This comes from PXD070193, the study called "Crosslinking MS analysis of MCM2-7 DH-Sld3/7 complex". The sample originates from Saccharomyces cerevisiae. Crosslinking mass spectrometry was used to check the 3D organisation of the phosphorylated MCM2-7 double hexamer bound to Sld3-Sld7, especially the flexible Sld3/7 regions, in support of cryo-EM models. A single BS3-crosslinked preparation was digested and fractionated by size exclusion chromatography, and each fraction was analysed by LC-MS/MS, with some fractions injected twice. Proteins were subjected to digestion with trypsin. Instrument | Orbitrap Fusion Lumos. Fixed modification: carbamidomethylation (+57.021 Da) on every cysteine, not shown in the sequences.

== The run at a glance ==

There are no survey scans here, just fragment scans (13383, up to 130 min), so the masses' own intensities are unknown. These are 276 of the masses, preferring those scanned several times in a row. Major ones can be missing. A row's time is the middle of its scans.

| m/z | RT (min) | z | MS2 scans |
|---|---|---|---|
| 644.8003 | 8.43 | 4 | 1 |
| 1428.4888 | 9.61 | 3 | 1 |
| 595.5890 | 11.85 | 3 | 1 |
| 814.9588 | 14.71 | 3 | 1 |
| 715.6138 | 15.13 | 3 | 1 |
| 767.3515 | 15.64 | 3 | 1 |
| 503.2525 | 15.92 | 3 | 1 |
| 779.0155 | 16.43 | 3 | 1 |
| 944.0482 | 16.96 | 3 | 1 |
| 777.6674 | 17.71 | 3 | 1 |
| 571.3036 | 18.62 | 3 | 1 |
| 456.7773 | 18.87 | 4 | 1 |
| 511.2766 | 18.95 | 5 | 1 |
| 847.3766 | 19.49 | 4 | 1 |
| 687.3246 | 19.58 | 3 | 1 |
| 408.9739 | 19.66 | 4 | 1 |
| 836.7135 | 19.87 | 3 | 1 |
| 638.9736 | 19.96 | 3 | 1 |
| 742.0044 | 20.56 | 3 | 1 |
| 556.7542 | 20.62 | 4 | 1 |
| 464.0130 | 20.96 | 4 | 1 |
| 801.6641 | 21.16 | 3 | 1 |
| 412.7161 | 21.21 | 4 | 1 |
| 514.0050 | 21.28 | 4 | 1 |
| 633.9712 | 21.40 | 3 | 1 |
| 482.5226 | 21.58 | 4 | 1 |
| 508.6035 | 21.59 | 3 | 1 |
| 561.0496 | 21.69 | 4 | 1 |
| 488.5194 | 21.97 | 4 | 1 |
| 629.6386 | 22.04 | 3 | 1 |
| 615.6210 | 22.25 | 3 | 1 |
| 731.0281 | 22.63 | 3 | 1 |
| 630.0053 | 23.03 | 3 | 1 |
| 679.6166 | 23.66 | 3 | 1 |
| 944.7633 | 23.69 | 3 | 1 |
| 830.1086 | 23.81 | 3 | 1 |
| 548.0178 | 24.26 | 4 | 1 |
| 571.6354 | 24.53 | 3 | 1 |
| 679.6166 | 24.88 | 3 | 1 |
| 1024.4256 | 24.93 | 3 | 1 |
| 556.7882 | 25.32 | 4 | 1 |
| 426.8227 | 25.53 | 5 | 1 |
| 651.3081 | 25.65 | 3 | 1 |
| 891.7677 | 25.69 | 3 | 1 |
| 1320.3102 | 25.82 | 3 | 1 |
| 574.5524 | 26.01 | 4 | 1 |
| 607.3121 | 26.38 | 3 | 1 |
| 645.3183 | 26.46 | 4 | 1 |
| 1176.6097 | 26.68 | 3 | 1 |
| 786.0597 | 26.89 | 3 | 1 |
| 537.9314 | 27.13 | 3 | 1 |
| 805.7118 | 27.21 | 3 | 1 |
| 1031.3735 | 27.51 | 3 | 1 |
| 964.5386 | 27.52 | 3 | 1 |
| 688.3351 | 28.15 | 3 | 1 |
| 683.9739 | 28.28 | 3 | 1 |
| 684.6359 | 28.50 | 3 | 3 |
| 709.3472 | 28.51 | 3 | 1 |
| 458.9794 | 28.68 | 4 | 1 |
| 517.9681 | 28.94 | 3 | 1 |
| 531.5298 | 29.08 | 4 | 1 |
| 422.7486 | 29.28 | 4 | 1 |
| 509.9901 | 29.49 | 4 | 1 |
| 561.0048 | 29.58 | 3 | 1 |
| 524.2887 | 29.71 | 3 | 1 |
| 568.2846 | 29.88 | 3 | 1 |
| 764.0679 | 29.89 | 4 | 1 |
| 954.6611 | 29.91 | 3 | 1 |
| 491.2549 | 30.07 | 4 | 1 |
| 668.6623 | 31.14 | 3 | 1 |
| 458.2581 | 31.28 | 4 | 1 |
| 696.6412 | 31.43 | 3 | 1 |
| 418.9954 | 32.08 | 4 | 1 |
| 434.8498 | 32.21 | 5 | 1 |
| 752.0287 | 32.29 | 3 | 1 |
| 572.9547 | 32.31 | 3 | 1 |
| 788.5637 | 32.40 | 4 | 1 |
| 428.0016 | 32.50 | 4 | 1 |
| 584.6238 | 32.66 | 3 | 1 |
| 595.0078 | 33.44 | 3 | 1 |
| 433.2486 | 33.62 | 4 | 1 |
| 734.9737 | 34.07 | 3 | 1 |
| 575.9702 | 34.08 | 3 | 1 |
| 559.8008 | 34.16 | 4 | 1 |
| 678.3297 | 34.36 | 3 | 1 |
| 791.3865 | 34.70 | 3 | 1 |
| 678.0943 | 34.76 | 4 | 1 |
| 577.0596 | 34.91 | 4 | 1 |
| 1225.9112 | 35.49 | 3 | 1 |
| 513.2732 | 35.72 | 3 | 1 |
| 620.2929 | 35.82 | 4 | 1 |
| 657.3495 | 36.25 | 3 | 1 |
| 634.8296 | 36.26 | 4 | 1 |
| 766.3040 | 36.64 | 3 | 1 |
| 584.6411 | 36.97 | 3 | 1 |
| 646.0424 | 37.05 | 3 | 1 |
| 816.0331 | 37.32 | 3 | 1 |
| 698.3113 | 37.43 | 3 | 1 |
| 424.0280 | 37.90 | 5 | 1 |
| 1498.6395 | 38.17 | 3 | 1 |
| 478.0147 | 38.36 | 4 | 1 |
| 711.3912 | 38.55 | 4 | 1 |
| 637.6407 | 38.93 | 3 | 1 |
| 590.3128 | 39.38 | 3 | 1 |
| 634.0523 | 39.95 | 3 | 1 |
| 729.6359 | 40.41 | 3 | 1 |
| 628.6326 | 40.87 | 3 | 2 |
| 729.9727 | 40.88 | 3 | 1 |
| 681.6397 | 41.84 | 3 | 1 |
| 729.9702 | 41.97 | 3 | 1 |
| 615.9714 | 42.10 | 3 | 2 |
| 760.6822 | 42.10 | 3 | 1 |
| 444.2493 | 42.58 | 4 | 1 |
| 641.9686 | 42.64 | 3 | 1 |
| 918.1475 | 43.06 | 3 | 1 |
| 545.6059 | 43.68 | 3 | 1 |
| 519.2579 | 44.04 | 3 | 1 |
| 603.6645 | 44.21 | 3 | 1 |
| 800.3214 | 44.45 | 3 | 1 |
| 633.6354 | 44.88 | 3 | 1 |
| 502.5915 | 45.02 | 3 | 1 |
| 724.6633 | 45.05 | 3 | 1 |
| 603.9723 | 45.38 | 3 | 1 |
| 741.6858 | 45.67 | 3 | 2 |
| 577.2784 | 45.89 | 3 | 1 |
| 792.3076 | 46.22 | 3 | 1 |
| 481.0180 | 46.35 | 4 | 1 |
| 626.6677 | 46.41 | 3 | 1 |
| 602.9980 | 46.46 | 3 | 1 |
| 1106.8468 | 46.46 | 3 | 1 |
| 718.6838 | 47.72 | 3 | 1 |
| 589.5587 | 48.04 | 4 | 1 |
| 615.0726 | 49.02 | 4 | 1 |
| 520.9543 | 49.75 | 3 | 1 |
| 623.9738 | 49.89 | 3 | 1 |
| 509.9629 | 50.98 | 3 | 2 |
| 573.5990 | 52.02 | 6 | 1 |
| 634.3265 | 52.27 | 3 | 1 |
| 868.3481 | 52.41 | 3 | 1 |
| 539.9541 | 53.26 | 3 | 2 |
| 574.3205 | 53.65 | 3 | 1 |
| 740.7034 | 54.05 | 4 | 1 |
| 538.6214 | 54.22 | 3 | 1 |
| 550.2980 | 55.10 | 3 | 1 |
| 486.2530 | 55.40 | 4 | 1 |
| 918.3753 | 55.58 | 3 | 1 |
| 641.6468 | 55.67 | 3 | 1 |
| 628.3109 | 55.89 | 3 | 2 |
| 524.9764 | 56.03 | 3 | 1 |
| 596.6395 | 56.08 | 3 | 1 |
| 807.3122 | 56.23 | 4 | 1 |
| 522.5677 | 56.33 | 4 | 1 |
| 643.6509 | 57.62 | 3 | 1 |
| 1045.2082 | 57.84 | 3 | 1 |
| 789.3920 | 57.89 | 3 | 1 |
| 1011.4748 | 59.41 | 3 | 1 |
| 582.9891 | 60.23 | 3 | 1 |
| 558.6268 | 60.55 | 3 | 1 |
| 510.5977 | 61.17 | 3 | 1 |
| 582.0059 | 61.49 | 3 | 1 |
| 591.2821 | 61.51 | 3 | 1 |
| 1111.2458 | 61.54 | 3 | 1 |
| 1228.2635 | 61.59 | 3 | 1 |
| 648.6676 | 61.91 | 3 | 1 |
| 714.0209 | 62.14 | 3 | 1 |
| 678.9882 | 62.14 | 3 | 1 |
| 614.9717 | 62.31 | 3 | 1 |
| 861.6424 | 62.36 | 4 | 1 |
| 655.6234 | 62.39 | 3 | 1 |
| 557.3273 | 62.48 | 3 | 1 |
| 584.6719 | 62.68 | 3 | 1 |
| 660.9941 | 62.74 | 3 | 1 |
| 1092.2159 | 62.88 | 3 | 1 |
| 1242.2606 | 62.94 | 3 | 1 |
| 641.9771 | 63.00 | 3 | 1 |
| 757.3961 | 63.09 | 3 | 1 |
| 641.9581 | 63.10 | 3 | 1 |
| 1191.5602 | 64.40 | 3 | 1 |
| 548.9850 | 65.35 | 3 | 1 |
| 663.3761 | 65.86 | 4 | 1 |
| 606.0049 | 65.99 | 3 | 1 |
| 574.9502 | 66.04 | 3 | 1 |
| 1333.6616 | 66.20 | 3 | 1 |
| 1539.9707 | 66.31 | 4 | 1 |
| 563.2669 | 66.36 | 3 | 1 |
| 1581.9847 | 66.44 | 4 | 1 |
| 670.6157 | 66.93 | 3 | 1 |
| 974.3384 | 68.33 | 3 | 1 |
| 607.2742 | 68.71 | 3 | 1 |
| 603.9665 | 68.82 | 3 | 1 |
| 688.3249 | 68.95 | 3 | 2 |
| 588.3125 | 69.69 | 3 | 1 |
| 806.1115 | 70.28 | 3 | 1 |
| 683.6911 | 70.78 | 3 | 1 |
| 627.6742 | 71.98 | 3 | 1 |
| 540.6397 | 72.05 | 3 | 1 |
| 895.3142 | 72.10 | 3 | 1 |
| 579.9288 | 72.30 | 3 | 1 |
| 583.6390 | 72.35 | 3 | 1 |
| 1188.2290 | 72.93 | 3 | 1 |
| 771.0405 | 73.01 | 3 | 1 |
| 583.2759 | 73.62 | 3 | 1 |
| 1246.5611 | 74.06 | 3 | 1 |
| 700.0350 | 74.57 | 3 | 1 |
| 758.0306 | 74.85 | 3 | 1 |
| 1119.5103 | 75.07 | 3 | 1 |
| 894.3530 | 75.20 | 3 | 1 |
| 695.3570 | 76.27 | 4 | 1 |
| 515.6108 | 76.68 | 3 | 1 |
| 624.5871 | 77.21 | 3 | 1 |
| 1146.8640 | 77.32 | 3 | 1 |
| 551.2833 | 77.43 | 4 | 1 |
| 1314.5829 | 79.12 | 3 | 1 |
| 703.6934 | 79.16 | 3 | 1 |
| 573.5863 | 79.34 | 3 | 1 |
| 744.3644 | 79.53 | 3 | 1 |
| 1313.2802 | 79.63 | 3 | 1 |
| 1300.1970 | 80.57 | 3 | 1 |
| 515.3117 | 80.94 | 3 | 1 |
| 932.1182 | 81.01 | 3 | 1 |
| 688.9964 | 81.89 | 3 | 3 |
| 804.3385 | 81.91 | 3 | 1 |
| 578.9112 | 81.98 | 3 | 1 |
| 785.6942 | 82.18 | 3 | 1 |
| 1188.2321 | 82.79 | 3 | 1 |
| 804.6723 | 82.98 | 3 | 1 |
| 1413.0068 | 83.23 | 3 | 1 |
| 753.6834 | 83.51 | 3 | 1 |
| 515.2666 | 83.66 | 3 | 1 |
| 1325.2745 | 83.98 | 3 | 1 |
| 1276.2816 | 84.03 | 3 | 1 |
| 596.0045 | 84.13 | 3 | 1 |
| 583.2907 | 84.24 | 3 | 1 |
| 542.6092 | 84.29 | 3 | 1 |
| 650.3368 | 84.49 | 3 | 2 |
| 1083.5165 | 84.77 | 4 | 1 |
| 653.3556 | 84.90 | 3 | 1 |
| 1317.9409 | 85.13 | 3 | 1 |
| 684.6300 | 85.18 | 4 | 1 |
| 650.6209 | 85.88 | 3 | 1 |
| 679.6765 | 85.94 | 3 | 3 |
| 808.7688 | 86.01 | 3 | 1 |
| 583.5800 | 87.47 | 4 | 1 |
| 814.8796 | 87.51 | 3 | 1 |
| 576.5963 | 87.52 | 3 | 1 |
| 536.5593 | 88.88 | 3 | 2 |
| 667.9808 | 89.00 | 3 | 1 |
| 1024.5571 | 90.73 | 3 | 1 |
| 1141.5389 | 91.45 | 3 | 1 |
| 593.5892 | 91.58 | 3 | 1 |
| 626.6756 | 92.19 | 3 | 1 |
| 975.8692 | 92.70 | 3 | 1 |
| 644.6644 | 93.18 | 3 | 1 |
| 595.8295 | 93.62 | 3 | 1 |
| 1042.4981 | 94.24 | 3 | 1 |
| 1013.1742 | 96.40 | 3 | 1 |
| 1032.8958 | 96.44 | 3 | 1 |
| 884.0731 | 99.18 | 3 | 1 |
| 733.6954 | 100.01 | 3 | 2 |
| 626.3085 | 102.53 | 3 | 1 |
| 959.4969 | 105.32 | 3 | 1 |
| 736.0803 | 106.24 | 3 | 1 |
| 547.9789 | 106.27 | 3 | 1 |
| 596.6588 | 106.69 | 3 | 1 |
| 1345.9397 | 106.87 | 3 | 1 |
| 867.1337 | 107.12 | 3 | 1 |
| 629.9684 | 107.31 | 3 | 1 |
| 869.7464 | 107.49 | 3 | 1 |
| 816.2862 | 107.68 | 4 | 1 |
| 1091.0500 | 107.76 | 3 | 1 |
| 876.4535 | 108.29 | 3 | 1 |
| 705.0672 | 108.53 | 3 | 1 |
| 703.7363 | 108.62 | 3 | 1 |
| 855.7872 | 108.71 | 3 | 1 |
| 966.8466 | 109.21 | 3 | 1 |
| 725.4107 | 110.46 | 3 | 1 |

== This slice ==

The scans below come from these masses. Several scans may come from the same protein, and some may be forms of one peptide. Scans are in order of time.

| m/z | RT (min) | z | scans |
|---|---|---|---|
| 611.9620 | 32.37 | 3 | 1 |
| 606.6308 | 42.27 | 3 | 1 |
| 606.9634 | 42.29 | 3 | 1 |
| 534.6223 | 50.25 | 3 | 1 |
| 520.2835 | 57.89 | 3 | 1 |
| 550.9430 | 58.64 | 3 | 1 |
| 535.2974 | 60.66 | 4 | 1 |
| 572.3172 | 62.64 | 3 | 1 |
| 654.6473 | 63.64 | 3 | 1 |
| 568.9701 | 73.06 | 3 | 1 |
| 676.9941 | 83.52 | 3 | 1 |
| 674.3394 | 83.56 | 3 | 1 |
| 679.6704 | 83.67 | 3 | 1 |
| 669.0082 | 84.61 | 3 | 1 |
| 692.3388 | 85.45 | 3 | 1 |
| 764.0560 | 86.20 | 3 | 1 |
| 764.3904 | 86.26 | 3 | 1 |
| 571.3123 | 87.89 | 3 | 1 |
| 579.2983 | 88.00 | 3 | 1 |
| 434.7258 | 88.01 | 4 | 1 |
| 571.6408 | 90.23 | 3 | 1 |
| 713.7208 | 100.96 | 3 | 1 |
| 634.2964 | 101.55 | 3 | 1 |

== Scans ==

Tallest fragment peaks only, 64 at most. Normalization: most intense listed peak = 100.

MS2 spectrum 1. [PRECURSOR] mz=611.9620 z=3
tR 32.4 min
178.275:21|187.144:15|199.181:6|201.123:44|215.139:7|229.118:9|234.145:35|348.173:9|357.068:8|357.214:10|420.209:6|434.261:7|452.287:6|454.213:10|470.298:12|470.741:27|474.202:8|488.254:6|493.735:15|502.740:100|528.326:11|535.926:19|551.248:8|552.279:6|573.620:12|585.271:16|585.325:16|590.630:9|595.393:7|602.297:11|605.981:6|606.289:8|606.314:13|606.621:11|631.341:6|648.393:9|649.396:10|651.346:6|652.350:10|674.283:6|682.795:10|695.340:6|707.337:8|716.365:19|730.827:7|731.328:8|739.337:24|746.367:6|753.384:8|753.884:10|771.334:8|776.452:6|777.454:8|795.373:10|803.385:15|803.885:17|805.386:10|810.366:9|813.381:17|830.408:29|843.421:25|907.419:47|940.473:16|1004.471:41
Peaks accounted for: y2 +SK = 234.145; y4 +GE = 420.209; y6 +M(+15.99)K = 695.340; y6 2+ = 348.173; y7 +D = 810.366; y8 +P = 907.419; y8 2+ = 454.213; y9 +P = 1004.471; y9 2+ = 502.740; y12 2+ +DMN = 682.795; y13 2+ +L = 739.337; y14 2+ +K = 803.385; y14 3+ = 535.926; y15 3+ +L = 573.620; b2 +DL = 229.118; b3 +K = 357.214; b4 +L = 470.298; b5 +D = 585.325; b6 +M = 716.365; b7 +N = 830.408; y6-CH4SO = 631.341; y7-CH4SO = 746.367; y8-CH4SO = 843.421; y9-CH4SO = 940.473; y9-CH4SO 2+ = 470.741; y9-H2O 2+ = 493.735; y10-NH3 2+ = 551.248; y12-NH3 2+ = 674.283; y13-CH4SO 2+ = 707.337; y13-NH3 2+ = 730.827; b4-H2O = 452.287; b7-NH3 = 813.381; a2 = 201.123; p-CH4SO 3+ = 590.630; p-NH3 3+ = 606.289; int LDMN = 474.202; int KLDM = 488.254; int PPDM(+15.99)K = 585.271; p-NH3 3+ isotope = 606.621; y13-NH3 2+ isotope = 731.328; y14 2+ isotope = 803.885
Proposed peptide: DLKLDMNPPDM(+15.99)KGESK
Probability: 99%
Source protein: DNA replication regulator SLD3 (SLD3, P53135)
Probable second peptide in the scan: TAIHEVM(+15.99)EQQTISISK, charge 3, m/z 610.98; its peaks: y4 = 434.261; b5 = 552.279; y6 = 648.393; b6 = 651.346; y7 = 776.452

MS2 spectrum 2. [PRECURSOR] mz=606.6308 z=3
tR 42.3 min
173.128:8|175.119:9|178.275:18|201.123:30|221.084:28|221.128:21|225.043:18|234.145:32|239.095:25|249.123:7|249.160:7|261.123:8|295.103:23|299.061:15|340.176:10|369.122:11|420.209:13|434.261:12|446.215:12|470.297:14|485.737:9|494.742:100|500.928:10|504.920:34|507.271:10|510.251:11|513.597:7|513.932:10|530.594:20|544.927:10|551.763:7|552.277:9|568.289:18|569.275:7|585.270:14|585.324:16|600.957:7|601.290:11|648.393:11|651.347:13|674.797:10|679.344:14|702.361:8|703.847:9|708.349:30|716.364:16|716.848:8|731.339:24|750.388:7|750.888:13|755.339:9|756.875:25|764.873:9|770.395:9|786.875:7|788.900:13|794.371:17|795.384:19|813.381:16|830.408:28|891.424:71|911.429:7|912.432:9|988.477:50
Against scan 1, this peptide measures about 15.99 Da lighter. Recurring here: scan 1's b4, b5, b6, b7, y2 and y4. Moved by the same mass, divided by the ion's charge: that scan's y6 to 679.344, y6 2+ to 340.176, y7 to 794.371, y8 to 891.424, y8 2+ to 446.215.
Peaks accounted for: y2 +SK = 234.145; y4 +GE = 420.209; y6 +MK = 679.344; y6 2+ = 340.176; y7 +D = 794.371; y8 +P = 891.424; y8 2+ = 446.215; y9 +P = 988.477; y9 2+ = 494.742; y10 2+ +N = 551.763; y12 2+ +DM = 674.797; y13 2+ +L = 731.339; y14 2+ +K = 795.384; y14 3+ = 530.594; y15 3+ +L = 568.289; b4 = 470.297; b5 +D = 585.324; b6 +M = 716.364; b7 +N = 830.408; y9-H2O 2+ = 485.737; y14-NH3 2+ = 786.875; b7-NH3 = 813.381; a2 = 201.123; p-NH3 3+ = 600.957; int PPDMK = 569.275; p-NH3 3+ isotope = 601.290
Proposed peptide: DLKLDMNPPDMKGESK
Probability: 99%
Source protein: DNA replication regulator SLD3 (SLD3, P53135)
Probable second peptide in the scan: TAIHEVMEQQTISISK, charge 3, m/z 605.65; its peaks: y4 = 434.261; b5 = 552.277; y6 = 648.393; b6 = 651.347; b8 = 911.429

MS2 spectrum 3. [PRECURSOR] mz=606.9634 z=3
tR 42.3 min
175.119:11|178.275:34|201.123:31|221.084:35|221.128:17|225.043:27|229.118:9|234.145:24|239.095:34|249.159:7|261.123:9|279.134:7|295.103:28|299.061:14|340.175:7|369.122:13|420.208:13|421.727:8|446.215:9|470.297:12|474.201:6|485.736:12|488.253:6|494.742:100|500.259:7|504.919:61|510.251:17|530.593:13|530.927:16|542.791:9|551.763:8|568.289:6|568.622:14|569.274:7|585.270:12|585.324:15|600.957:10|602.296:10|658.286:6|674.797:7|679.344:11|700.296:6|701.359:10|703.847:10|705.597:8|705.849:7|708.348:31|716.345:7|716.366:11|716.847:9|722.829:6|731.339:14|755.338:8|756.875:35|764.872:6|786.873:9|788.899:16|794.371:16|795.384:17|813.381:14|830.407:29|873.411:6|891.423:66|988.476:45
Peaks accounted for: y2 +SK = 234.145; y4 +GE = 420.208; y6 +MK = 679.344; y6 2+ = 340.175; y7 +D = 794.371; y8 +P = 891.423; y8 2+ = 446.215; y9 +P = 988.476; y9 2+ = 494.742; y10 2+ +N = 551.763; y12 2+ +DM = 674.797; y13 2+ +L = 731.339; y14 2+ +K = 795.384; y14 3+ = 530.593; y15 3+ +L = 568.289; b2 +DL = 229.118; b4 +KL = 470.297; b5 +D = 585.324; b6 +M = 716.366; b7 +N = 830.407; y8-H2O = 873.411; y9-H2O 2+ = 485.736; y13-NH3 2+ = 722.829; y14-NH3 2+ = 786.873; b7-NH3 = 813.381; a2 = 201.123; p-NH3 3+ = 600.957; int LDMN = 474.201; int KLDM = 488.253; int PPDMK = 569.274; int PDMKGE = 658.286; y14 3+ isotope = 530.927; y15 3+ isotope = 568.622
Proposed peptide: DLKLDMNPPDMKGESK as its M+1 isotope
Probability: 99%
Source protein: DNA replication regulator SLD3 (SLD3, P53135)

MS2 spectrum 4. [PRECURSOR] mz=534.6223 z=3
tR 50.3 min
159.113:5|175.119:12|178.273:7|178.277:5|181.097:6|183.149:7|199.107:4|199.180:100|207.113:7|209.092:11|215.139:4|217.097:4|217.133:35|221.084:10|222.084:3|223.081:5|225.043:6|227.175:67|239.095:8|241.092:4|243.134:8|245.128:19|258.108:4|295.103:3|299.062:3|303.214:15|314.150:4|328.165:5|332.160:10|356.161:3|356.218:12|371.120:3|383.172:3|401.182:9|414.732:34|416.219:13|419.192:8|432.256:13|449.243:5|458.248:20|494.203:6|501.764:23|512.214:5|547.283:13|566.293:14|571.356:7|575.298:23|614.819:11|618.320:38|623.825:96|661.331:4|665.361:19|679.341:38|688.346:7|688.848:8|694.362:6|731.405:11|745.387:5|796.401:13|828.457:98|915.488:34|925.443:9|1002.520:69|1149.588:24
Peaks accounted for: y1 +R = 175.119; y2 +K = 303.214; y3 +E = 432.256; y4 +D = 547.283; y5 +A = 618.320; y6 +I = 731.405; y7 +P = 828.457; y7 2+ = 414.732; y8 +S = 915.488; y8 2+ = 458.248; y9 +S = 1002.520; y9 2+ = 501.764; y10 +F = 1149.588; y10 2+ = 575.298; y11 2+ +P = 623.825; y11 3+ = 416.219; y12 2+ +E = 688.346; b2 +LL = 227.175; b3 +E = 356.218; y8-H2O 2+ = 449.243; y10-H2O 2+ = 566.293; y11-H2O 2+ = 614.819; y12-H2O 2+ = 679.341; a2 = 199.180; int LE-CO = 215.139; int PF-CO = 217.133; int LE = 243.134; int PF = 245.128; int PFS-H2O = 314.150; int PFS = 332.160; int PFSS = 419.192; y12 2+ isotope = 688.848
Proposed peptide: LLEPFSSPIADEKR
Probability: 99%
Source protein: DNA replication regulator SLD3 (SLD3, P53135)

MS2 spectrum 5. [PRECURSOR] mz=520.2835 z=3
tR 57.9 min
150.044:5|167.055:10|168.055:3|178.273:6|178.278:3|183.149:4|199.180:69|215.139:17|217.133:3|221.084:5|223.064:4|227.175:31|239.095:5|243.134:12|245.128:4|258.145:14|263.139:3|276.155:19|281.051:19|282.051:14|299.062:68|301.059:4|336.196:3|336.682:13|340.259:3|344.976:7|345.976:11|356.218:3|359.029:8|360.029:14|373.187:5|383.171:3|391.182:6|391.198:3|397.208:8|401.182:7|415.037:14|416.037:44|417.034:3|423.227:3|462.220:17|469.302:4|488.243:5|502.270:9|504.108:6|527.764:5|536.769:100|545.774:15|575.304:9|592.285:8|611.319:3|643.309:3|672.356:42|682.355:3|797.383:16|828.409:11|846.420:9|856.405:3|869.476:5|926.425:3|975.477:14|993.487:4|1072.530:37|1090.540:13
Peaks accounted for: y2 +EK = 276.155; y3 +D = 391.182; y4 +A = 462.220; y5 +I = 575.304; y6 +P = 672.356; y6 2+ = 336.682; y8 +SS = 846.420; y9 +F = 993.487; y10 +P = 1090.540; y10 2+ = 545.774; b2 +LL = 227.175; b3 +L = 340.259; b4 +E = 469.302; y2-H2O = 258.145; y8-H2O = 828.409; y9-H2O = 975.477; y9-H2O 2+ = 488.243; y10-H2O = 1072.530; y10-H2O 2+ = 536.769; b8-H2O = 869.476; a2 = 199.180; int LE-CO = 215.139; int PF-CO = 217.133; int LE = 243.134; int PF = 245.128; int LLE = 356.218; int PIAD = 397.208
Proposed peptide: LLLEPFSSPIADEK
Probability: 99%
Source protein: DNA replication regulator SLD3 (SLD3, P53135)

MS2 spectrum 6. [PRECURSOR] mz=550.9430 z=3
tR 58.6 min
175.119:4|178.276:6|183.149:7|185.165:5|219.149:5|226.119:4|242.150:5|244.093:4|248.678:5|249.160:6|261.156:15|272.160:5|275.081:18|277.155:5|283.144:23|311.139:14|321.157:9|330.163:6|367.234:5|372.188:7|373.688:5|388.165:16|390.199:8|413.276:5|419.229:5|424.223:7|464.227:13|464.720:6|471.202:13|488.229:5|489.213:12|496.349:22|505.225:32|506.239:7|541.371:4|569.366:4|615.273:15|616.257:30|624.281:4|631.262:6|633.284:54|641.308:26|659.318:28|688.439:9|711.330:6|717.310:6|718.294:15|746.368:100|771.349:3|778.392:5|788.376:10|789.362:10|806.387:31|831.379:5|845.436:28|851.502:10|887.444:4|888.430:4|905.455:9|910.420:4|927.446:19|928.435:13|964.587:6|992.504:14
Peaks accounted for: y2 +NK = 261.156; y3 +E = 390.199; y4 +D = 505.225; y5 +Q = 633.284; y6 +I = 746.368; y6 2+ = 373.688; y7 +V = 845.436; y8 +F = 992.504; b2 +NC = 275.081; b3 +L = 388.165; b4 +T = 489.213; b5 +K(+42.01) = 659.318; b5 2+ = 330.163; b6 +F = 806.387; b7 +V = 905.455; y3-H2O = 372.188; y5-H2O = 615.273; y5-NH3 = 616.257; b4-H2O = 471.202; b5-H2O = 641.308; b5-H2O 2+ = 321.157; b6-H2O = 788.376; b6-NH3 = 789.362; b7-H2O = 887.444; b7-NH3 = 888.430; a6 = 778.392; int IQ = 242.150; int QD = 244.093; int TK(+42.01) = 272.160; int TK(+42.01)F = 419.229
Proposed peptide: NCLTK(+42.01)FVIQDENK
Probability: 90%
Source protein: DNA replication regulator SLD3 (SLD3, P53135)

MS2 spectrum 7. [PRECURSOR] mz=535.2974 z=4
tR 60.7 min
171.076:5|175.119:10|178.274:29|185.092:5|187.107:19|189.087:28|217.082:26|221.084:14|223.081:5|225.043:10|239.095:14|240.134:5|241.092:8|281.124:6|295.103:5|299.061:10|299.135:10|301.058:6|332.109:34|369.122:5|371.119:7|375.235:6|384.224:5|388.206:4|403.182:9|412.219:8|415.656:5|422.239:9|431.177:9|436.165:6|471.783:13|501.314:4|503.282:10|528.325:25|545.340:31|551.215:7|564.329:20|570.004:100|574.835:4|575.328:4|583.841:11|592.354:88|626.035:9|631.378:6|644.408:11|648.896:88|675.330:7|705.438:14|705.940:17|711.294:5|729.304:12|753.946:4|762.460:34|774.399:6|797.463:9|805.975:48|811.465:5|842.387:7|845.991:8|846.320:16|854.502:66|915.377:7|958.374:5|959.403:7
Peaks accounted for: y1 +R = 175.119; y7 2+ = 471.783; y8 2+ +L = 528.325; y9 2+ +Q = 592.354; y10 2+ +L = 648.896; y11 2+ +I = 705.438; y12 2+ +N = 762.460; y13 2+ +S = 805.975; y14 2+ +P = 854.502; y14 3+ = 570.004; b2 +SE = 217.082; b3 +D = 332.109; b4 +V = 431.177; b7 +PSN = 729.304; b8 +I = 842.387; y9-NH3 2+ = 583.841; y12-NH3 2+ = 753.946; y13-NH3 2+ = 797.463; y14-NH3 2+ = 845.991; b7-H2O = 711.294; a2 = 189.087; a4 = 403.182; int PS = 185.092; int PSN-H2O = 281.124; int PSN = 299.135; int PSNI = 412.219; y11 2+ isotope = 705.940
Proposed peptide: SEDVPSNILQLLQQKNRR
Probability: 99%
Source protein: DNA replication regulator SLD3 (SLD3, P53135)

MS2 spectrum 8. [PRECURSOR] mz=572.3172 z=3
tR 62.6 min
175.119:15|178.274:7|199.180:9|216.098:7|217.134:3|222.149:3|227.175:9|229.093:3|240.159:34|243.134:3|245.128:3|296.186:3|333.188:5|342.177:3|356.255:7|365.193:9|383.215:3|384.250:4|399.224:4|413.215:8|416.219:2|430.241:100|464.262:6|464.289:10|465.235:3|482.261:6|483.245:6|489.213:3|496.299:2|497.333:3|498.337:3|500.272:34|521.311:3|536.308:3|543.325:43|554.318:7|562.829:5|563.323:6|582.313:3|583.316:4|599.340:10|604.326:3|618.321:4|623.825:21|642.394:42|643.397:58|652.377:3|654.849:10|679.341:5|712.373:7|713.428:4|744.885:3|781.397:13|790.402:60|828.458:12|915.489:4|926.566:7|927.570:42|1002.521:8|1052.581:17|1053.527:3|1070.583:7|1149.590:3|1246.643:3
Relative to scan 4, the neutral mass is about 113.08 Da heavier. Shared peaks include that scan's b2, y1, y5, y7, y8, y9, y10 and y11 2+. Moved by the same mass, divided by the ion's charge: scan 4's y12 2+ to 744.885 (y13 2+ here).
Peaks accounted for: y1 +R = 175.119; y5 = 618.321; y7 +PI = 828.458; y8 +S = 915.489; y9 +S = 1002.521; y10 +F = 1149.590; y11 +P = 1246.643; y11 2+ = 623.825; y13 2+ +LE = 744.885; b2 +LL = 227.175; b6 = 713.428; y12-H2O 2+ = 679.341; a2 = 199.180
Proposed peptide: LLLEPFSSPIADEKR
Probability: 90%
Source protein: DNA replication regulator SLD3 (SLD3, P53135)

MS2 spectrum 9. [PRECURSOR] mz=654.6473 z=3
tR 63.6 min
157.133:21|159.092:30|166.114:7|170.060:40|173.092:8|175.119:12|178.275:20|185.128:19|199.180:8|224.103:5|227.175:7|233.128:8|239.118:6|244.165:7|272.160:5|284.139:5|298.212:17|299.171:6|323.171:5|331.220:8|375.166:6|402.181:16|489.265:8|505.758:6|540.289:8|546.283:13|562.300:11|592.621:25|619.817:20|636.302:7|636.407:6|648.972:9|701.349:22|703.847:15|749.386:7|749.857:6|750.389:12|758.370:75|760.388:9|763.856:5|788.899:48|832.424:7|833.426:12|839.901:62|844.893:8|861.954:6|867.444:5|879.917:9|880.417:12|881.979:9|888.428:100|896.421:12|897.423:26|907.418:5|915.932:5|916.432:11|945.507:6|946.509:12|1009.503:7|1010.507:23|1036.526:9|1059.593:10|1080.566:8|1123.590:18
Peaks accounted for: y1 +R = 175.119; y2 +R = 331.220; y2 2+ = 166.114; y8 2+ = 489.265; y9 2+ +N = 546.283; y10 2+ +F = 619.817; y11 2+ +Y = 701.349; y12 2+ +N = 758.370; y13 2+ +Y = 839.901; y14 2+ +P = 888.428; y14 3+ = 592.621; b2 +WP = 284.139; y4-NH3 = 540.289; y12-NH3 2+ = 749.857; y14-NH3 2+ = 879.917; p-NH3 3+ = 648.972; int PYN = 375.166; imm(W) = 159.092; y14-NH3 2+ isotope = 880.417
Proposed peptide: WPYNYFNGYSLPERR
Probability: 99%
Source protein: DNA replication regulator SLD3 (SLD3, P53135)

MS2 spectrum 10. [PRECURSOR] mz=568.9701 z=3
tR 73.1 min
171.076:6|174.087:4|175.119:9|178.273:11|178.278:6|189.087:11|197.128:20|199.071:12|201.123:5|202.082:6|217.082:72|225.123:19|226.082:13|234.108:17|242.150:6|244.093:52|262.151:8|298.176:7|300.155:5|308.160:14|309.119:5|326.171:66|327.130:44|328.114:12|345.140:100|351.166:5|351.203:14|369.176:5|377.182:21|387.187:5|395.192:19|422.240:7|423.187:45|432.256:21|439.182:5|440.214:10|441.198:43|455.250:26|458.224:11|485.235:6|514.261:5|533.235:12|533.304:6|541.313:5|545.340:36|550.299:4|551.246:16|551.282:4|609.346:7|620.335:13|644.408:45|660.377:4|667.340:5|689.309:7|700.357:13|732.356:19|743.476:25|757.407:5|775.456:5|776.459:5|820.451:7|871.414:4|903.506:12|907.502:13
Peaks accounted for: y1 +R = 175.119; y2 +S = 262.151; y3 +K(+42.01) = 432.256; y4 +L = 545.340; y5 +V = 644.408; y6 +V = 743.476; y7 +C = 903.506; b2 +NS = 202.082; b7 = 689.309; b5-H2O = 485.235; a2 = 174.087
Proposed peptide: NSSTIADLCVVLK(+42.01)SR
Probability: 90%
Source protein: DNA replication regulator SLD3 (SLD3, P53135)

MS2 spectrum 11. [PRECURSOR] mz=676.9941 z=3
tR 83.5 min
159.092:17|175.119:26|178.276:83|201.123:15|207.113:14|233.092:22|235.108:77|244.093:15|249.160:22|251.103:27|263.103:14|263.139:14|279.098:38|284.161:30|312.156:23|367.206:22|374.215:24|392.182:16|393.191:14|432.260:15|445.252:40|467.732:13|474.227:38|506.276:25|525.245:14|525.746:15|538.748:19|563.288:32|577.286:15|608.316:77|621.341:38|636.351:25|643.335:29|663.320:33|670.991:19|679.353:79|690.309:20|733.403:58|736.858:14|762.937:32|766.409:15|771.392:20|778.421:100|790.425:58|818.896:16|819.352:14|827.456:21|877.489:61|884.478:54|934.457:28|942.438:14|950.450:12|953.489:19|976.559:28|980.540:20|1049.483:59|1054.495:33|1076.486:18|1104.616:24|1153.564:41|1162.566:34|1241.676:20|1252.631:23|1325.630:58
Peaks accounted for: y3 +WVK = 432.260; y5 +GF = 636.351; y6 +P = 733.403; y6 2+ = 367.206; y7 +G = 790.425; y8 +Y = 953.489; b7 2+ = 474.227; b8 +E = 1076.486; b8 2+ = 538.748; p-H2O 3+ = 670.991; imm(W) = 159.092
Proposed peptide: KEYFLLEEYGPGFWVK plus an aluminium ion in place of three protons (+23.958 Da), site not determined
Probability: 40%
Source protein: DNA replication regulator SLD3 (SLD3, P53135), if the peptide is right

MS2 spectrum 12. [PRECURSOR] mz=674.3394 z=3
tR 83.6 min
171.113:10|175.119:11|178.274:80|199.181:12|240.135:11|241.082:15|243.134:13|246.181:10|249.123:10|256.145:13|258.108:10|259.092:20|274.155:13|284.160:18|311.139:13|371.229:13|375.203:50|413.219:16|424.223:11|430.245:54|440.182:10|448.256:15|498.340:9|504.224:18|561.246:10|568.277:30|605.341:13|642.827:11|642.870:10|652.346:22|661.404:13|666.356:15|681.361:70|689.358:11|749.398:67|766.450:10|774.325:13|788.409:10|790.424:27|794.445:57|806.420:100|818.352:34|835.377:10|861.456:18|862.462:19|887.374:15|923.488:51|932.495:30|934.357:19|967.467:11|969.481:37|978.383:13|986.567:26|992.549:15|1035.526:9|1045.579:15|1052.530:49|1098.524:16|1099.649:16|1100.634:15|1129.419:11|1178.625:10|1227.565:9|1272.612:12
Peaks accounted for: y2 +VK = 246.181; y3 +W(+15.99) = 448.256; y5 +GF = 652.346; y6 +P = 749.398; y6 2+ = 375.203; y7 +G = 806.420; y8 +Y = 969.481; y9 +E = 1098.524; y10 +E = 1227.565; b4 = 568.277; b5 +L = 681.361; b6 +L = 794.445; b7 +E = 923.488; b8 +E = 1052.530; b10 +YG = 1272.612; y3-H2O = 430.245; b2-H2O = 240.135; a6 = 766.450; int EE-H2O = 241.082; int LE = 243.134; int EE = 259.092; int YF = 311.139; int YFL = 424.223; int EYF = 440.182; int PGFW(+15.99) = 504.224
Proposed peptide: KEYFLLEEYGPGFW(+15.99)VK
Probability: 75%
Source protein: DNA replication regulator SLD3 (SLD3, P53135), if the peptide is right

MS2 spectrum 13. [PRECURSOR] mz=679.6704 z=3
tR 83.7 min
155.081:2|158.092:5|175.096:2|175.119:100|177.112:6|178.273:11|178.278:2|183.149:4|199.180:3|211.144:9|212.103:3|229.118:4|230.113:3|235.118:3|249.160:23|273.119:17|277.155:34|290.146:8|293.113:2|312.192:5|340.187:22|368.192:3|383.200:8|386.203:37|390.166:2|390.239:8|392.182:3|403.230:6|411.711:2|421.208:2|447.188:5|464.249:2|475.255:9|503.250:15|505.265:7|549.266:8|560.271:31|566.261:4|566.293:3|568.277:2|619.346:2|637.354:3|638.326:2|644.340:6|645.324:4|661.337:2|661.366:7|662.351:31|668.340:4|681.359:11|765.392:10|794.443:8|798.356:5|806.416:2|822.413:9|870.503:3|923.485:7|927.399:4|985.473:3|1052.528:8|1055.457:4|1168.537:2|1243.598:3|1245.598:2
Peaks accounted for: y3 +W(+31.99)VK = 464.249; y5 +GF = 668.340; y6 +P = 765.392; y6 2+ = 383.200; y7 +G = 822.413; y7 2+ = 411.711; y8 +Y = 985.473; b3 +KEY = 421.208; b4 +F = 568.277; b5 +L = 681.359; b6 +L = 794.443; b7 +E = 923.485; b8 +E = 1052.528
Proposed peptide: KEYFLLEEYGPGFW(+31.99)VK
Probability: 40%
Source protein: DNA replication regulator SLD3 (SLD3, P53135), if the peptide is right

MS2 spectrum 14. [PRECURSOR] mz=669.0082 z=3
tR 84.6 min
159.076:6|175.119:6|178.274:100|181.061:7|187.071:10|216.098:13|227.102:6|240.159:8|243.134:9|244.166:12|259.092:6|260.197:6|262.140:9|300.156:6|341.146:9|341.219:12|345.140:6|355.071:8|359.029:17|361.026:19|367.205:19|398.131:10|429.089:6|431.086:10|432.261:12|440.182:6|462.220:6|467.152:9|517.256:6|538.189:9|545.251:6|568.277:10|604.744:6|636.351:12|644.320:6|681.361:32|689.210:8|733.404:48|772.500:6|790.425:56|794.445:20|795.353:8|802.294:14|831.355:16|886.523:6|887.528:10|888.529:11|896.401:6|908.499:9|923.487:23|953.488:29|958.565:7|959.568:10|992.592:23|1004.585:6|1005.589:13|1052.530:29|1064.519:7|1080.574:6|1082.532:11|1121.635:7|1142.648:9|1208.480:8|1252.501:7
Peaks accounted for: y3 +WVK = 432.261; y5 +GF = 636.351; y6 +P = 733.404; y6 2+ = 367.205; y7 +G = 790.425; y8 +Y = 953.488; y9 +E = 1082.532; b4 = 568.277; b5 +L = 681.361; b6 +L = 794.445; b7 +E = 923.487; b8 +E = 1052.530; y9-H2O = 1064.519; int EYF = 440.182
Proposed peptide: KEYFLLEEYGPGFWVK
Probability: 99%
Source protein: DNA replication regulator SLD3 (SLD3, P53135)

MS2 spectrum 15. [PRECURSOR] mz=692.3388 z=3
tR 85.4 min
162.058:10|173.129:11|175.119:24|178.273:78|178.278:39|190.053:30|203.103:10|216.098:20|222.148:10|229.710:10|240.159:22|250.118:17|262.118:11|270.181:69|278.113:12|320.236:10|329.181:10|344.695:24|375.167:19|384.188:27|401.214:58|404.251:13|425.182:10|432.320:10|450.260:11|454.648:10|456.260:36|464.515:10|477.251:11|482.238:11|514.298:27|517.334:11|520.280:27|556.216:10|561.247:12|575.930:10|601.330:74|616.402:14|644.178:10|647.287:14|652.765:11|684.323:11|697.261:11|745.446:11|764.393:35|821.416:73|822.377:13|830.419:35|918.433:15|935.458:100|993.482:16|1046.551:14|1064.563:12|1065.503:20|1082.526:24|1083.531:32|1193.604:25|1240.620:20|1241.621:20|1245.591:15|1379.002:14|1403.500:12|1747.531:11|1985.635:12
Peaks accounted for: y1 +R = 175.119; y3 +PE = 401.214; y4 +L = 514.298; y5 +S = 601.330; y6 +Y = 764.393; y7 +G = 821.416; y8 +N = 935.458; y9 +F = 1082.526; y10 +Y = 1245.591; b2 +VK(+42.01) = 270.181; b3 +W = 456.260; b6 +PYN = 830.419; b7 +Y = 993.482; y3-NH3 = 384.188; y8-NH3 = 918.433; y9-NH3 = 1065.503; int YN-CO = 250.118; int FN = 262.118; int YN = 278.113; int PYN = 375.167; int NYF = 425.182; int WPYN = 561.247; y9 isotope = 1083.531
Proposed peptide: VK(+42.01)WPYNYFNGYSLPER
Probability: 85%
Other contenders: (+42.01)-VKWPYNYFNGYSLPER 10%
The site of the modification is ambiguous.
Source protein: DNA replication regulator SLD3 (SLD3, P53135)

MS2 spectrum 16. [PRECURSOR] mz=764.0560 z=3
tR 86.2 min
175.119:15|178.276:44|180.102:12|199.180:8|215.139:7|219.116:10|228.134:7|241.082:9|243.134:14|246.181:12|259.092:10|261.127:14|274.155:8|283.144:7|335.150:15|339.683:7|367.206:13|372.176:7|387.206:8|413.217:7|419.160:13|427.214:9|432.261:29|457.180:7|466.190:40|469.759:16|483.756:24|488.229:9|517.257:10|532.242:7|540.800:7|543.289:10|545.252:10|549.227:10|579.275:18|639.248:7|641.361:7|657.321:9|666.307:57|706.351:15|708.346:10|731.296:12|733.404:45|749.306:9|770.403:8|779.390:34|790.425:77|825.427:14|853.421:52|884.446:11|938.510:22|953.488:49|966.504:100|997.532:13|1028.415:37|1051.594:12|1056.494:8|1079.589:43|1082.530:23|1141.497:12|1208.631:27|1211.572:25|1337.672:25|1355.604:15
Compared with scan 14, the neutral mass is about 285.14 Da heavier. Recurring here: scan 14's y3, y6, y6 2+, y7, y8 and y9. Moved by the same mass: scan 14's b4 to 853.421 (b6 here), b5 to 966.504 (b7 here), b6 to 1079.589 (b8 here), b7 to 1208.631 (b9 here), b8 to 1337.672 (b10 here).
Peaks accounted for: y2 +VK = 246.181; y3 +W = 432.261; y6 +PGF = 733.404; y6 2+ = 367.206; y7 +G = 790.425; y8 +Y = 953.488; y9 +E = 1082.530; y10 +E = 1211.572; b4 = 543.289; b5 +Y = 706.351; b6 +F = 853.421; b6 2+ = 427.214; b7 +L = 966.504; b7 2+ = 483.756; b8 +L = 1079.589; b9 +E = 1208.631; b10 +E = 1337.672; b12 2+ +YG = 779.390; y7-NH3 2+ = 387.206; a6 = 825.427; a7 = 938.510; a8 = 1051.594; int LE-CO = 215.139; int EE-H2O = 241.082; int LE = 243.134; int EE = 259.092; int LEE = 372.176; int PGFW = 488.229
Proposed peptide: SRK(+42.01)EYFLLEEYGPGFWVK
Probability: 85%
Source protein: DNA replication regulator SLD3 (SLD3, P53135)

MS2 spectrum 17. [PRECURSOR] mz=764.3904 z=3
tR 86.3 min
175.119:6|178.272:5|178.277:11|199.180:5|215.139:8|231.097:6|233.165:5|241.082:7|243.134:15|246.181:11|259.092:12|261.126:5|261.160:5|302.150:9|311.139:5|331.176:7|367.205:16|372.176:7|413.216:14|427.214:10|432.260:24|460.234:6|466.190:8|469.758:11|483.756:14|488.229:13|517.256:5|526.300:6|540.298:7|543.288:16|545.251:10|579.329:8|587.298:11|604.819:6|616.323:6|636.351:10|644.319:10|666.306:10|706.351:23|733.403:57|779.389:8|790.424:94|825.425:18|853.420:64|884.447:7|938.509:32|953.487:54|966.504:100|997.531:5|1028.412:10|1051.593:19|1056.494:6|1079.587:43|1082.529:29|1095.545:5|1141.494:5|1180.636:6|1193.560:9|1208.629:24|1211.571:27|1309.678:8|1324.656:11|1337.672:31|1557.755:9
Peaks accounted for: y2 +VK = 246.181; y3 +W = 432.260; y4 +F = 579.329; y5 +G = 636.351; y6 +P = 733.403; y6 2+ = 367.205; y7 +G = 790.424; y8 +Y = 953.487; y9 +E = 1082.529; y10 +E = 1211.571; y11 +L = 1324.656; b4 = 543.288; b5 +Y = 706.351; b6 +F = 853.420; b6 2+ = 427.214; b7 +L = 966.504; b7 2+ = 483.756; b8 +L = 1079.587; b8 2+ = 540.298; b9 +E = 1208.629; b9 2+ = 604.819; b10 +E = 1337.672; b12 +YG = 1557.755; b12 2+ = 779.389; y10-H2O = 1193.560; a6 = 825.425; a7 = 938.509; a8 = 1051.593; a9 = 1180.636; a10 = 1309.678; int LE-CO = 215.139; int EE-CO = 231.097; int FL-CO = 233.165; int EE-H2O = 241.082; int LE = 243.134; int EE = 259.092; int FL = 261.160; int PGF = 302.150; int YF = 311.139; int LEE = 372.176; int PGFW = 488.229; int PGFWV = 587.298
Proposed peptide: SRK(+42.01)EYFLLEEYGPGFWVK as its M+1 isotope
Probability: 90%
Other contenders: (+42.01)-SRKEYFLLEEYGPGFWVK as its M+1 isotope 5%
The site of the modification is ambiguous.
Source protein: DNA replication regulator SLD3 (SLD3, P53135)

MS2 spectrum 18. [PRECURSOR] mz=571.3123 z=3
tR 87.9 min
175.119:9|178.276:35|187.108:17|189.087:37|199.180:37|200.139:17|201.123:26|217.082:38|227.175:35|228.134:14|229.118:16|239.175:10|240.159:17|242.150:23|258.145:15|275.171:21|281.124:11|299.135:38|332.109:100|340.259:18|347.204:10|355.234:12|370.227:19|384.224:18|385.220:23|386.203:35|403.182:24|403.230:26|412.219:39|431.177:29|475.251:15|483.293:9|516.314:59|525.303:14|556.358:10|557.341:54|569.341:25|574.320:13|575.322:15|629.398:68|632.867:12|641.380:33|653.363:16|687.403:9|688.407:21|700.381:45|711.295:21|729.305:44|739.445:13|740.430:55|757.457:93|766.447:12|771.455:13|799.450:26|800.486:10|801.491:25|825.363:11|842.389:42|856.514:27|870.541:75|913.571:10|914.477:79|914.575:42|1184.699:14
Compared with scan 7, this peptide measures about 426.25 Da lighter. The peaks in common include scan 7's b2, b3, b4, b7 and b8. Shifted by that mass, divided by the ion's charge: that scan's y14 2+ to 641.380 (y11 2+ here).
Peaks accounted for: y2 +QK = 275.171; y3 +Q = 403.230; y4 +L = 516.314; y5 +L = 629.398; y6 +Q = 757.457; y7 +L = 870.541; y10 +SNI = 1184.699; y11 2+ +P = 641.380; b2 +SE = 217.082; b3 +D = 332.109; b4 +V = 431.177; b7 +PSN = 729.305; b8 +I = 842.389; y2-NH3 = 258.145; y3-H2O = 385.220; y3-NH3 = 386.203; y6-NH3 = 740.430; y11-NH3 2+ = 632.867; b7-H2O = 711.295; b8-NH3 = 825.363; a2 = 189.087; a4 = 403.182; int IL-CO = 199.180; int NI-CO = 200.139; int IL = 227.175; int NI = 228.134; int LQ = 242.150; int PSN-H2O = 281.124; int PSN = 299.135; int ILQ = 355.234; int PSNI = 412.219; int QLLQ = 483.293; int PSNIL = 525.303; int PSNILQ = 653.363
Proposed peptide: SEDVPSNILQLLQQK
Probability: 99%
Source protein: DNA replication regulator SLD3 (SLD3, P53135)

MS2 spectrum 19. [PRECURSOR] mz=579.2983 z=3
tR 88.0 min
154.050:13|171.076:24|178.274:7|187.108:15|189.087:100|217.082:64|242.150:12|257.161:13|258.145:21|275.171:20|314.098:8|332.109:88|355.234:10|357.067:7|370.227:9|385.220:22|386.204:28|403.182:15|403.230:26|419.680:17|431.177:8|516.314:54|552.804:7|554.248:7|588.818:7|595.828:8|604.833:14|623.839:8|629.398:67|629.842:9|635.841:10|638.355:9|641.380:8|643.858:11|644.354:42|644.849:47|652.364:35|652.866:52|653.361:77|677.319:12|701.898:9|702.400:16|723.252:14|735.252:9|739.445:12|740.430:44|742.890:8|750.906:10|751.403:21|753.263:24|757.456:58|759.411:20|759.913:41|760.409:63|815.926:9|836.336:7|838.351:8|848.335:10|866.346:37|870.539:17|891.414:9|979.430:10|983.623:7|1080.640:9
Peaks accounted for: none made
Proposed peptide: unassigned

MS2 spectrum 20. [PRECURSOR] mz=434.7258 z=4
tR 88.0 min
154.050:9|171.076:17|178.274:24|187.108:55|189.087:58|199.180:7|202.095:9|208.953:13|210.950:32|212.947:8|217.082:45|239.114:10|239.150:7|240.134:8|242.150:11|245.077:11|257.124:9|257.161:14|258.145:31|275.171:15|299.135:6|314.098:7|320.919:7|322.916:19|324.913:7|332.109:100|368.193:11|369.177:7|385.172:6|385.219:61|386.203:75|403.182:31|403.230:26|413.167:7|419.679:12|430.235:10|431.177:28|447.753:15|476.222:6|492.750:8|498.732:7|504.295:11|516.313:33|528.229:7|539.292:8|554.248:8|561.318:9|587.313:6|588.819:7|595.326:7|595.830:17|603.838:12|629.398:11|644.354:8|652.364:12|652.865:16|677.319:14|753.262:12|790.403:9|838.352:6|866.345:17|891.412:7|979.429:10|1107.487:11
Peaks accounted for: none made
Proposed peptide: unidentified

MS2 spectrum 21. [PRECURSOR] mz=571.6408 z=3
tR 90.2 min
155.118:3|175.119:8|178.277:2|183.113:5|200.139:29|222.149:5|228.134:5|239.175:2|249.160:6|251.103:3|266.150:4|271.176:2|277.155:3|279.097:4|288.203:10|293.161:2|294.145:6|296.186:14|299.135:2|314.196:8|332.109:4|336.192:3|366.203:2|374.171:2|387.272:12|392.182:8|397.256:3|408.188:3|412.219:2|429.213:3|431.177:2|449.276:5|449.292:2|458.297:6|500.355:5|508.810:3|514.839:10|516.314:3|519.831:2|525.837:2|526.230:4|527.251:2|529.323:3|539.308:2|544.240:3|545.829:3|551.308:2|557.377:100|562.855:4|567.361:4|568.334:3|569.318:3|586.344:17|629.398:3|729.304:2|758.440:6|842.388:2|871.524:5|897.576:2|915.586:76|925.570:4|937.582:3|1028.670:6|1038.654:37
Compared with scan 18, the neutral mass is about 0.99 Da heavier. Recurring here: that scan's b3, b4, b7, b8, y4 and y5. Shifted by that mass: scan 18's y6 to 758.440, y7 to 871.524.
Peaks accounted for: y4 = 516.314; y5 +L = 629.398; y6 +Q(+0.98) = 758.440; y7 +L = 871.524; b3 +SED = 332.109; b4 +V = 431.177; b7 +PSN = 729.304; b8 +I = 842.388
Proposed peptide: SEDVPSNILQ(+0.98)LLQQK
Probability: 70%
Source protein: DNA replication regulator SLD3 (SLD3, P53135), if the peptide is right

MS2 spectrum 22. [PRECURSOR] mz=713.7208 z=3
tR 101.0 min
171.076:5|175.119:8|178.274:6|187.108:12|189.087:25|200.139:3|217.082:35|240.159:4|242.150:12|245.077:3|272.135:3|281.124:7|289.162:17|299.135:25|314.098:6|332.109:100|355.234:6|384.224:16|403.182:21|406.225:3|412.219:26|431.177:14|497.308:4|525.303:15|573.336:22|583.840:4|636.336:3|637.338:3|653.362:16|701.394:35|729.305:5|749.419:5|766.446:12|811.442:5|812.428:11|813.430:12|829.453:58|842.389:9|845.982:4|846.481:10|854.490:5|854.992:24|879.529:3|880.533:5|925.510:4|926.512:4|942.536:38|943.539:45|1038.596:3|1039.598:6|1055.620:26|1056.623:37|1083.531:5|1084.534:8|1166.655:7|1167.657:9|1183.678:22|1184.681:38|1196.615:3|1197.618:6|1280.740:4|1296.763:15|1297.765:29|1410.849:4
Against scan 7, the neutral mass is about 0.98 Da heavier. The peaks in common include that scan's b2, b3, b4, b7, b8 and y1. Moved by the same mass, divided by the ion's charge: scan 7's y14 2+ to 854.992.
Peaks accounted for: y1 +R = 175.119; y7 = 943.539; y8 +L = 1056.623; y9 +Q = 1184.681; y10 +L = 1297.765; y11 +I = 1410.849; y14 2+ +PSN = 854.992; b2 +SE = 217.082; b3 +D = 332.109; b4 +V = 431.177; b7 +PSN = 729.305; b8 +I = 842.389; b10 +LQ = 1083.531; b11 +L = 1196.615; y6-NH3 = 813.430; y7-NH3 = 926.512; y8-NH3 = 1039.598; y9-NH3 = 1167.657; y10-NH3 = 1280.740; y14-H2O 2+ = 845.982; y14-NH3 2+ = 846.481; b3-H2O = 314.098; a2 = 189.087; a4 = 403.182; int LQ = 242.150; int ED = 245.077; int NR(+0.98) = 272.135; int PSN-H2O = 281.124; int PSN = 299.135; int ILQ = 355.234; int PSNI = 412.219; int PSNIL = 525.303; int PSNILQ = 653.362
Proposed peptide: SEDVPSNILQLLQQKNR(+0.98)R
Probability: 85%
Source protein: DNA replication regulator SLD3 (SLD3, P53135)

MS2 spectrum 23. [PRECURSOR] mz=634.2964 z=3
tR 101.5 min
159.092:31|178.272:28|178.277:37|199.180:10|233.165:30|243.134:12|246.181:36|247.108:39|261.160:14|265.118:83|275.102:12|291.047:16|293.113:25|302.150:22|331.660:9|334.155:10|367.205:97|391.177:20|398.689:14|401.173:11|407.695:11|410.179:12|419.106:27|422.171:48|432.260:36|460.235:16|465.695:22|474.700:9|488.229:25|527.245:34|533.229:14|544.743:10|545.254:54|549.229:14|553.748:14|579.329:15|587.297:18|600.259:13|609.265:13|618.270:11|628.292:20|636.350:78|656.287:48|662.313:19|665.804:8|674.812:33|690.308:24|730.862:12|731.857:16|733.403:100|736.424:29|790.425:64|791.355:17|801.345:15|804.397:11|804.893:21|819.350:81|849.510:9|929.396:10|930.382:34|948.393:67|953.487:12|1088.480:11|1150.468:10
Relative to scan 14, this peptide measures about 104.14 Da lighter. Shared peaks include that scan's y3, y5, y6, y6 2+, y7 and y8. Moved by the same mass: that scan's b7 to 819.350 (b6 here), b8 to 948.393 (b7 here).
Peaks accounted for: y2 +VK = 246.181; y3 +W = 432.260; y4 +F = 579.329; y5 +G = 636.350; y6 +P = 733.403; y6 2+ = 367.205; y7 +G = 790.425; y8 +Y = 953.487; y10 2+ +E(+23.96)E = 618.270; y11 2+ +L = 674.812; y13 2+ +FL = 804.893; b2 +EY = 293.113; b6 = 819.350; b7 +E = 948.393; y10-H2O 2+ = 609.265; y11-H2O 2+ = 665.804; b2-H2O = 275.102; b3-H2O = 422.171; b6-H2O = 801.345; b7-H2O = 930.382; b9-H2O = 1150.468; a2 = 265.118; a6 = 791.355; p-H2O 3+ = 628.292; int FL-CO = 233.165; int FL = 261.160; int PGF = 302.150; int FW = 334.155; int GFW = 391.177; int PGFW = 488.229; int FLLE(+23.96) = 527.245; int PGFWV = 587.297; imm(W) = 159.092
Proposed peptide: EYFLLEEYGPGFWVK and an aluminium ion in place of three protons (+23.958 Da), position not fixed by the fragments
Probability: 90%
Source protein: DNA replication regulator SLD3 (SLD3, P53135)

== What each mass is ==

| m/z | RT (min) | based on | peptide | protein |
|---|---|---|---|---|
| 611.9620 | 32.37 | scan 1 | DLKLDMNPPDM(+15.99)KGESK | SLD3 |
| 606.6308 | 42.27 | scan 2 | DLKLDMNPPDMKGESK | SLD3 |
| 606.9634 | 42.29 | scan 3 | DLKLDMNPPDMKGESK as its M+1 isotope | SLD3 |
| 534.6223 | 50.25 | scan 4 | LLEPFSSPIADEKR | SLD3 |
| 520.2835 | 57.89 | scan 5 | LLLEPFSSPIADEK | SLD3 |
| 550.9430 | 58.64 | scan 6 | NCLTK(+42.01)FVIQDENK | SLD3 |
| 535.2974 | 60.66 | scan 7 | SEDVPSNILQLLQQKNRR | SLD3 |
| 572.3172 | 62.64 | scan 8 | LLLEPFSSPIADEKR | SLD3 |
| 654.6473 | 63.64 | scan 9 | WPYNYFNGYSLPERR | SLD3 |
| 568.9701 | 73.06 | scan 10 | NSSTIADLCVVLK(+42.01)SR | SLD3 |
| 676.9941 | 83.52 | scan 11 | KEYFLLEEYGPGFWVK, carrying an aluminium ion in place of three protons (+23.958 Da) at an undetermined site (only a guess) | SLD3, if the peptide is right |
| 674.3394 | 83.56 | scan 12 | KEYFLLEEYGPGFW(+15.99)VK (uncertain) | SLD3, if the peptide is right |
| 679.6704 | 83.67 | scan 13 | KEYFLLEEYGPGFW(+31.99)VK (only a guess) | SLD3, if the peptide is right |
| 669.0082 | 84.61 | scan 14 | KEYFLLEEYGPGFWVK | SLD3 |
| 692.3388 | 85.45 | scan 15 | VK(+42.01)WPYNYFNGYSLPER (site uncertain) | SLD3 |
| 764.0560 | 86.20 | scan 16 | SRK(+42.01)EYFLLEEYGPGFWVK | SLD3 |
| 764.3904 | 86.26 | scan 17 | SRK(+42.01)EYFLLEEYGPGFWVK as its M+1 isotope (site uncertain) | SLD3 |
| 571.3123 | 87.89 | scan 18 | SEDVPSNILQLLQQK | SLD3 |
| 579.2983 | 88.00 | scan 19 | unknown | - |
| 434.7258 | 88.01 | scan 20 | unknown | - |
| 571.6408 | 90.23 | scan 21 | SEDVPSNILQ(+0.98)LLQQK (uncertain) | SLD3, if the peptide is right |
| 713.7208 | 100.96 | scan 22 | SEDVPSNILQLLQQKNR(+0.98)R | SLD3 |
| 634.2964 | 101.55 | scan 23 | EYFLLEEYGPGFWVK with an aluminium ion in place of three protons (+23.958 Da) (unlocalised) | SLD3 |

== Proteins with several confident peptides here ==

- Scans 1, 2, 3, 4, 5, 6, 7, 8, 9, 10, 14, 15, 16, 17, 18, 22 and 23: 13 peptides of DNA replication regulator SLD3 (SLD3, P53135). These scans cover residues 29-46, 55-87, 134-149, 226-240 and 242-269 of its 668 residues. Scans 11, 12, 13 and 21 may belong here too.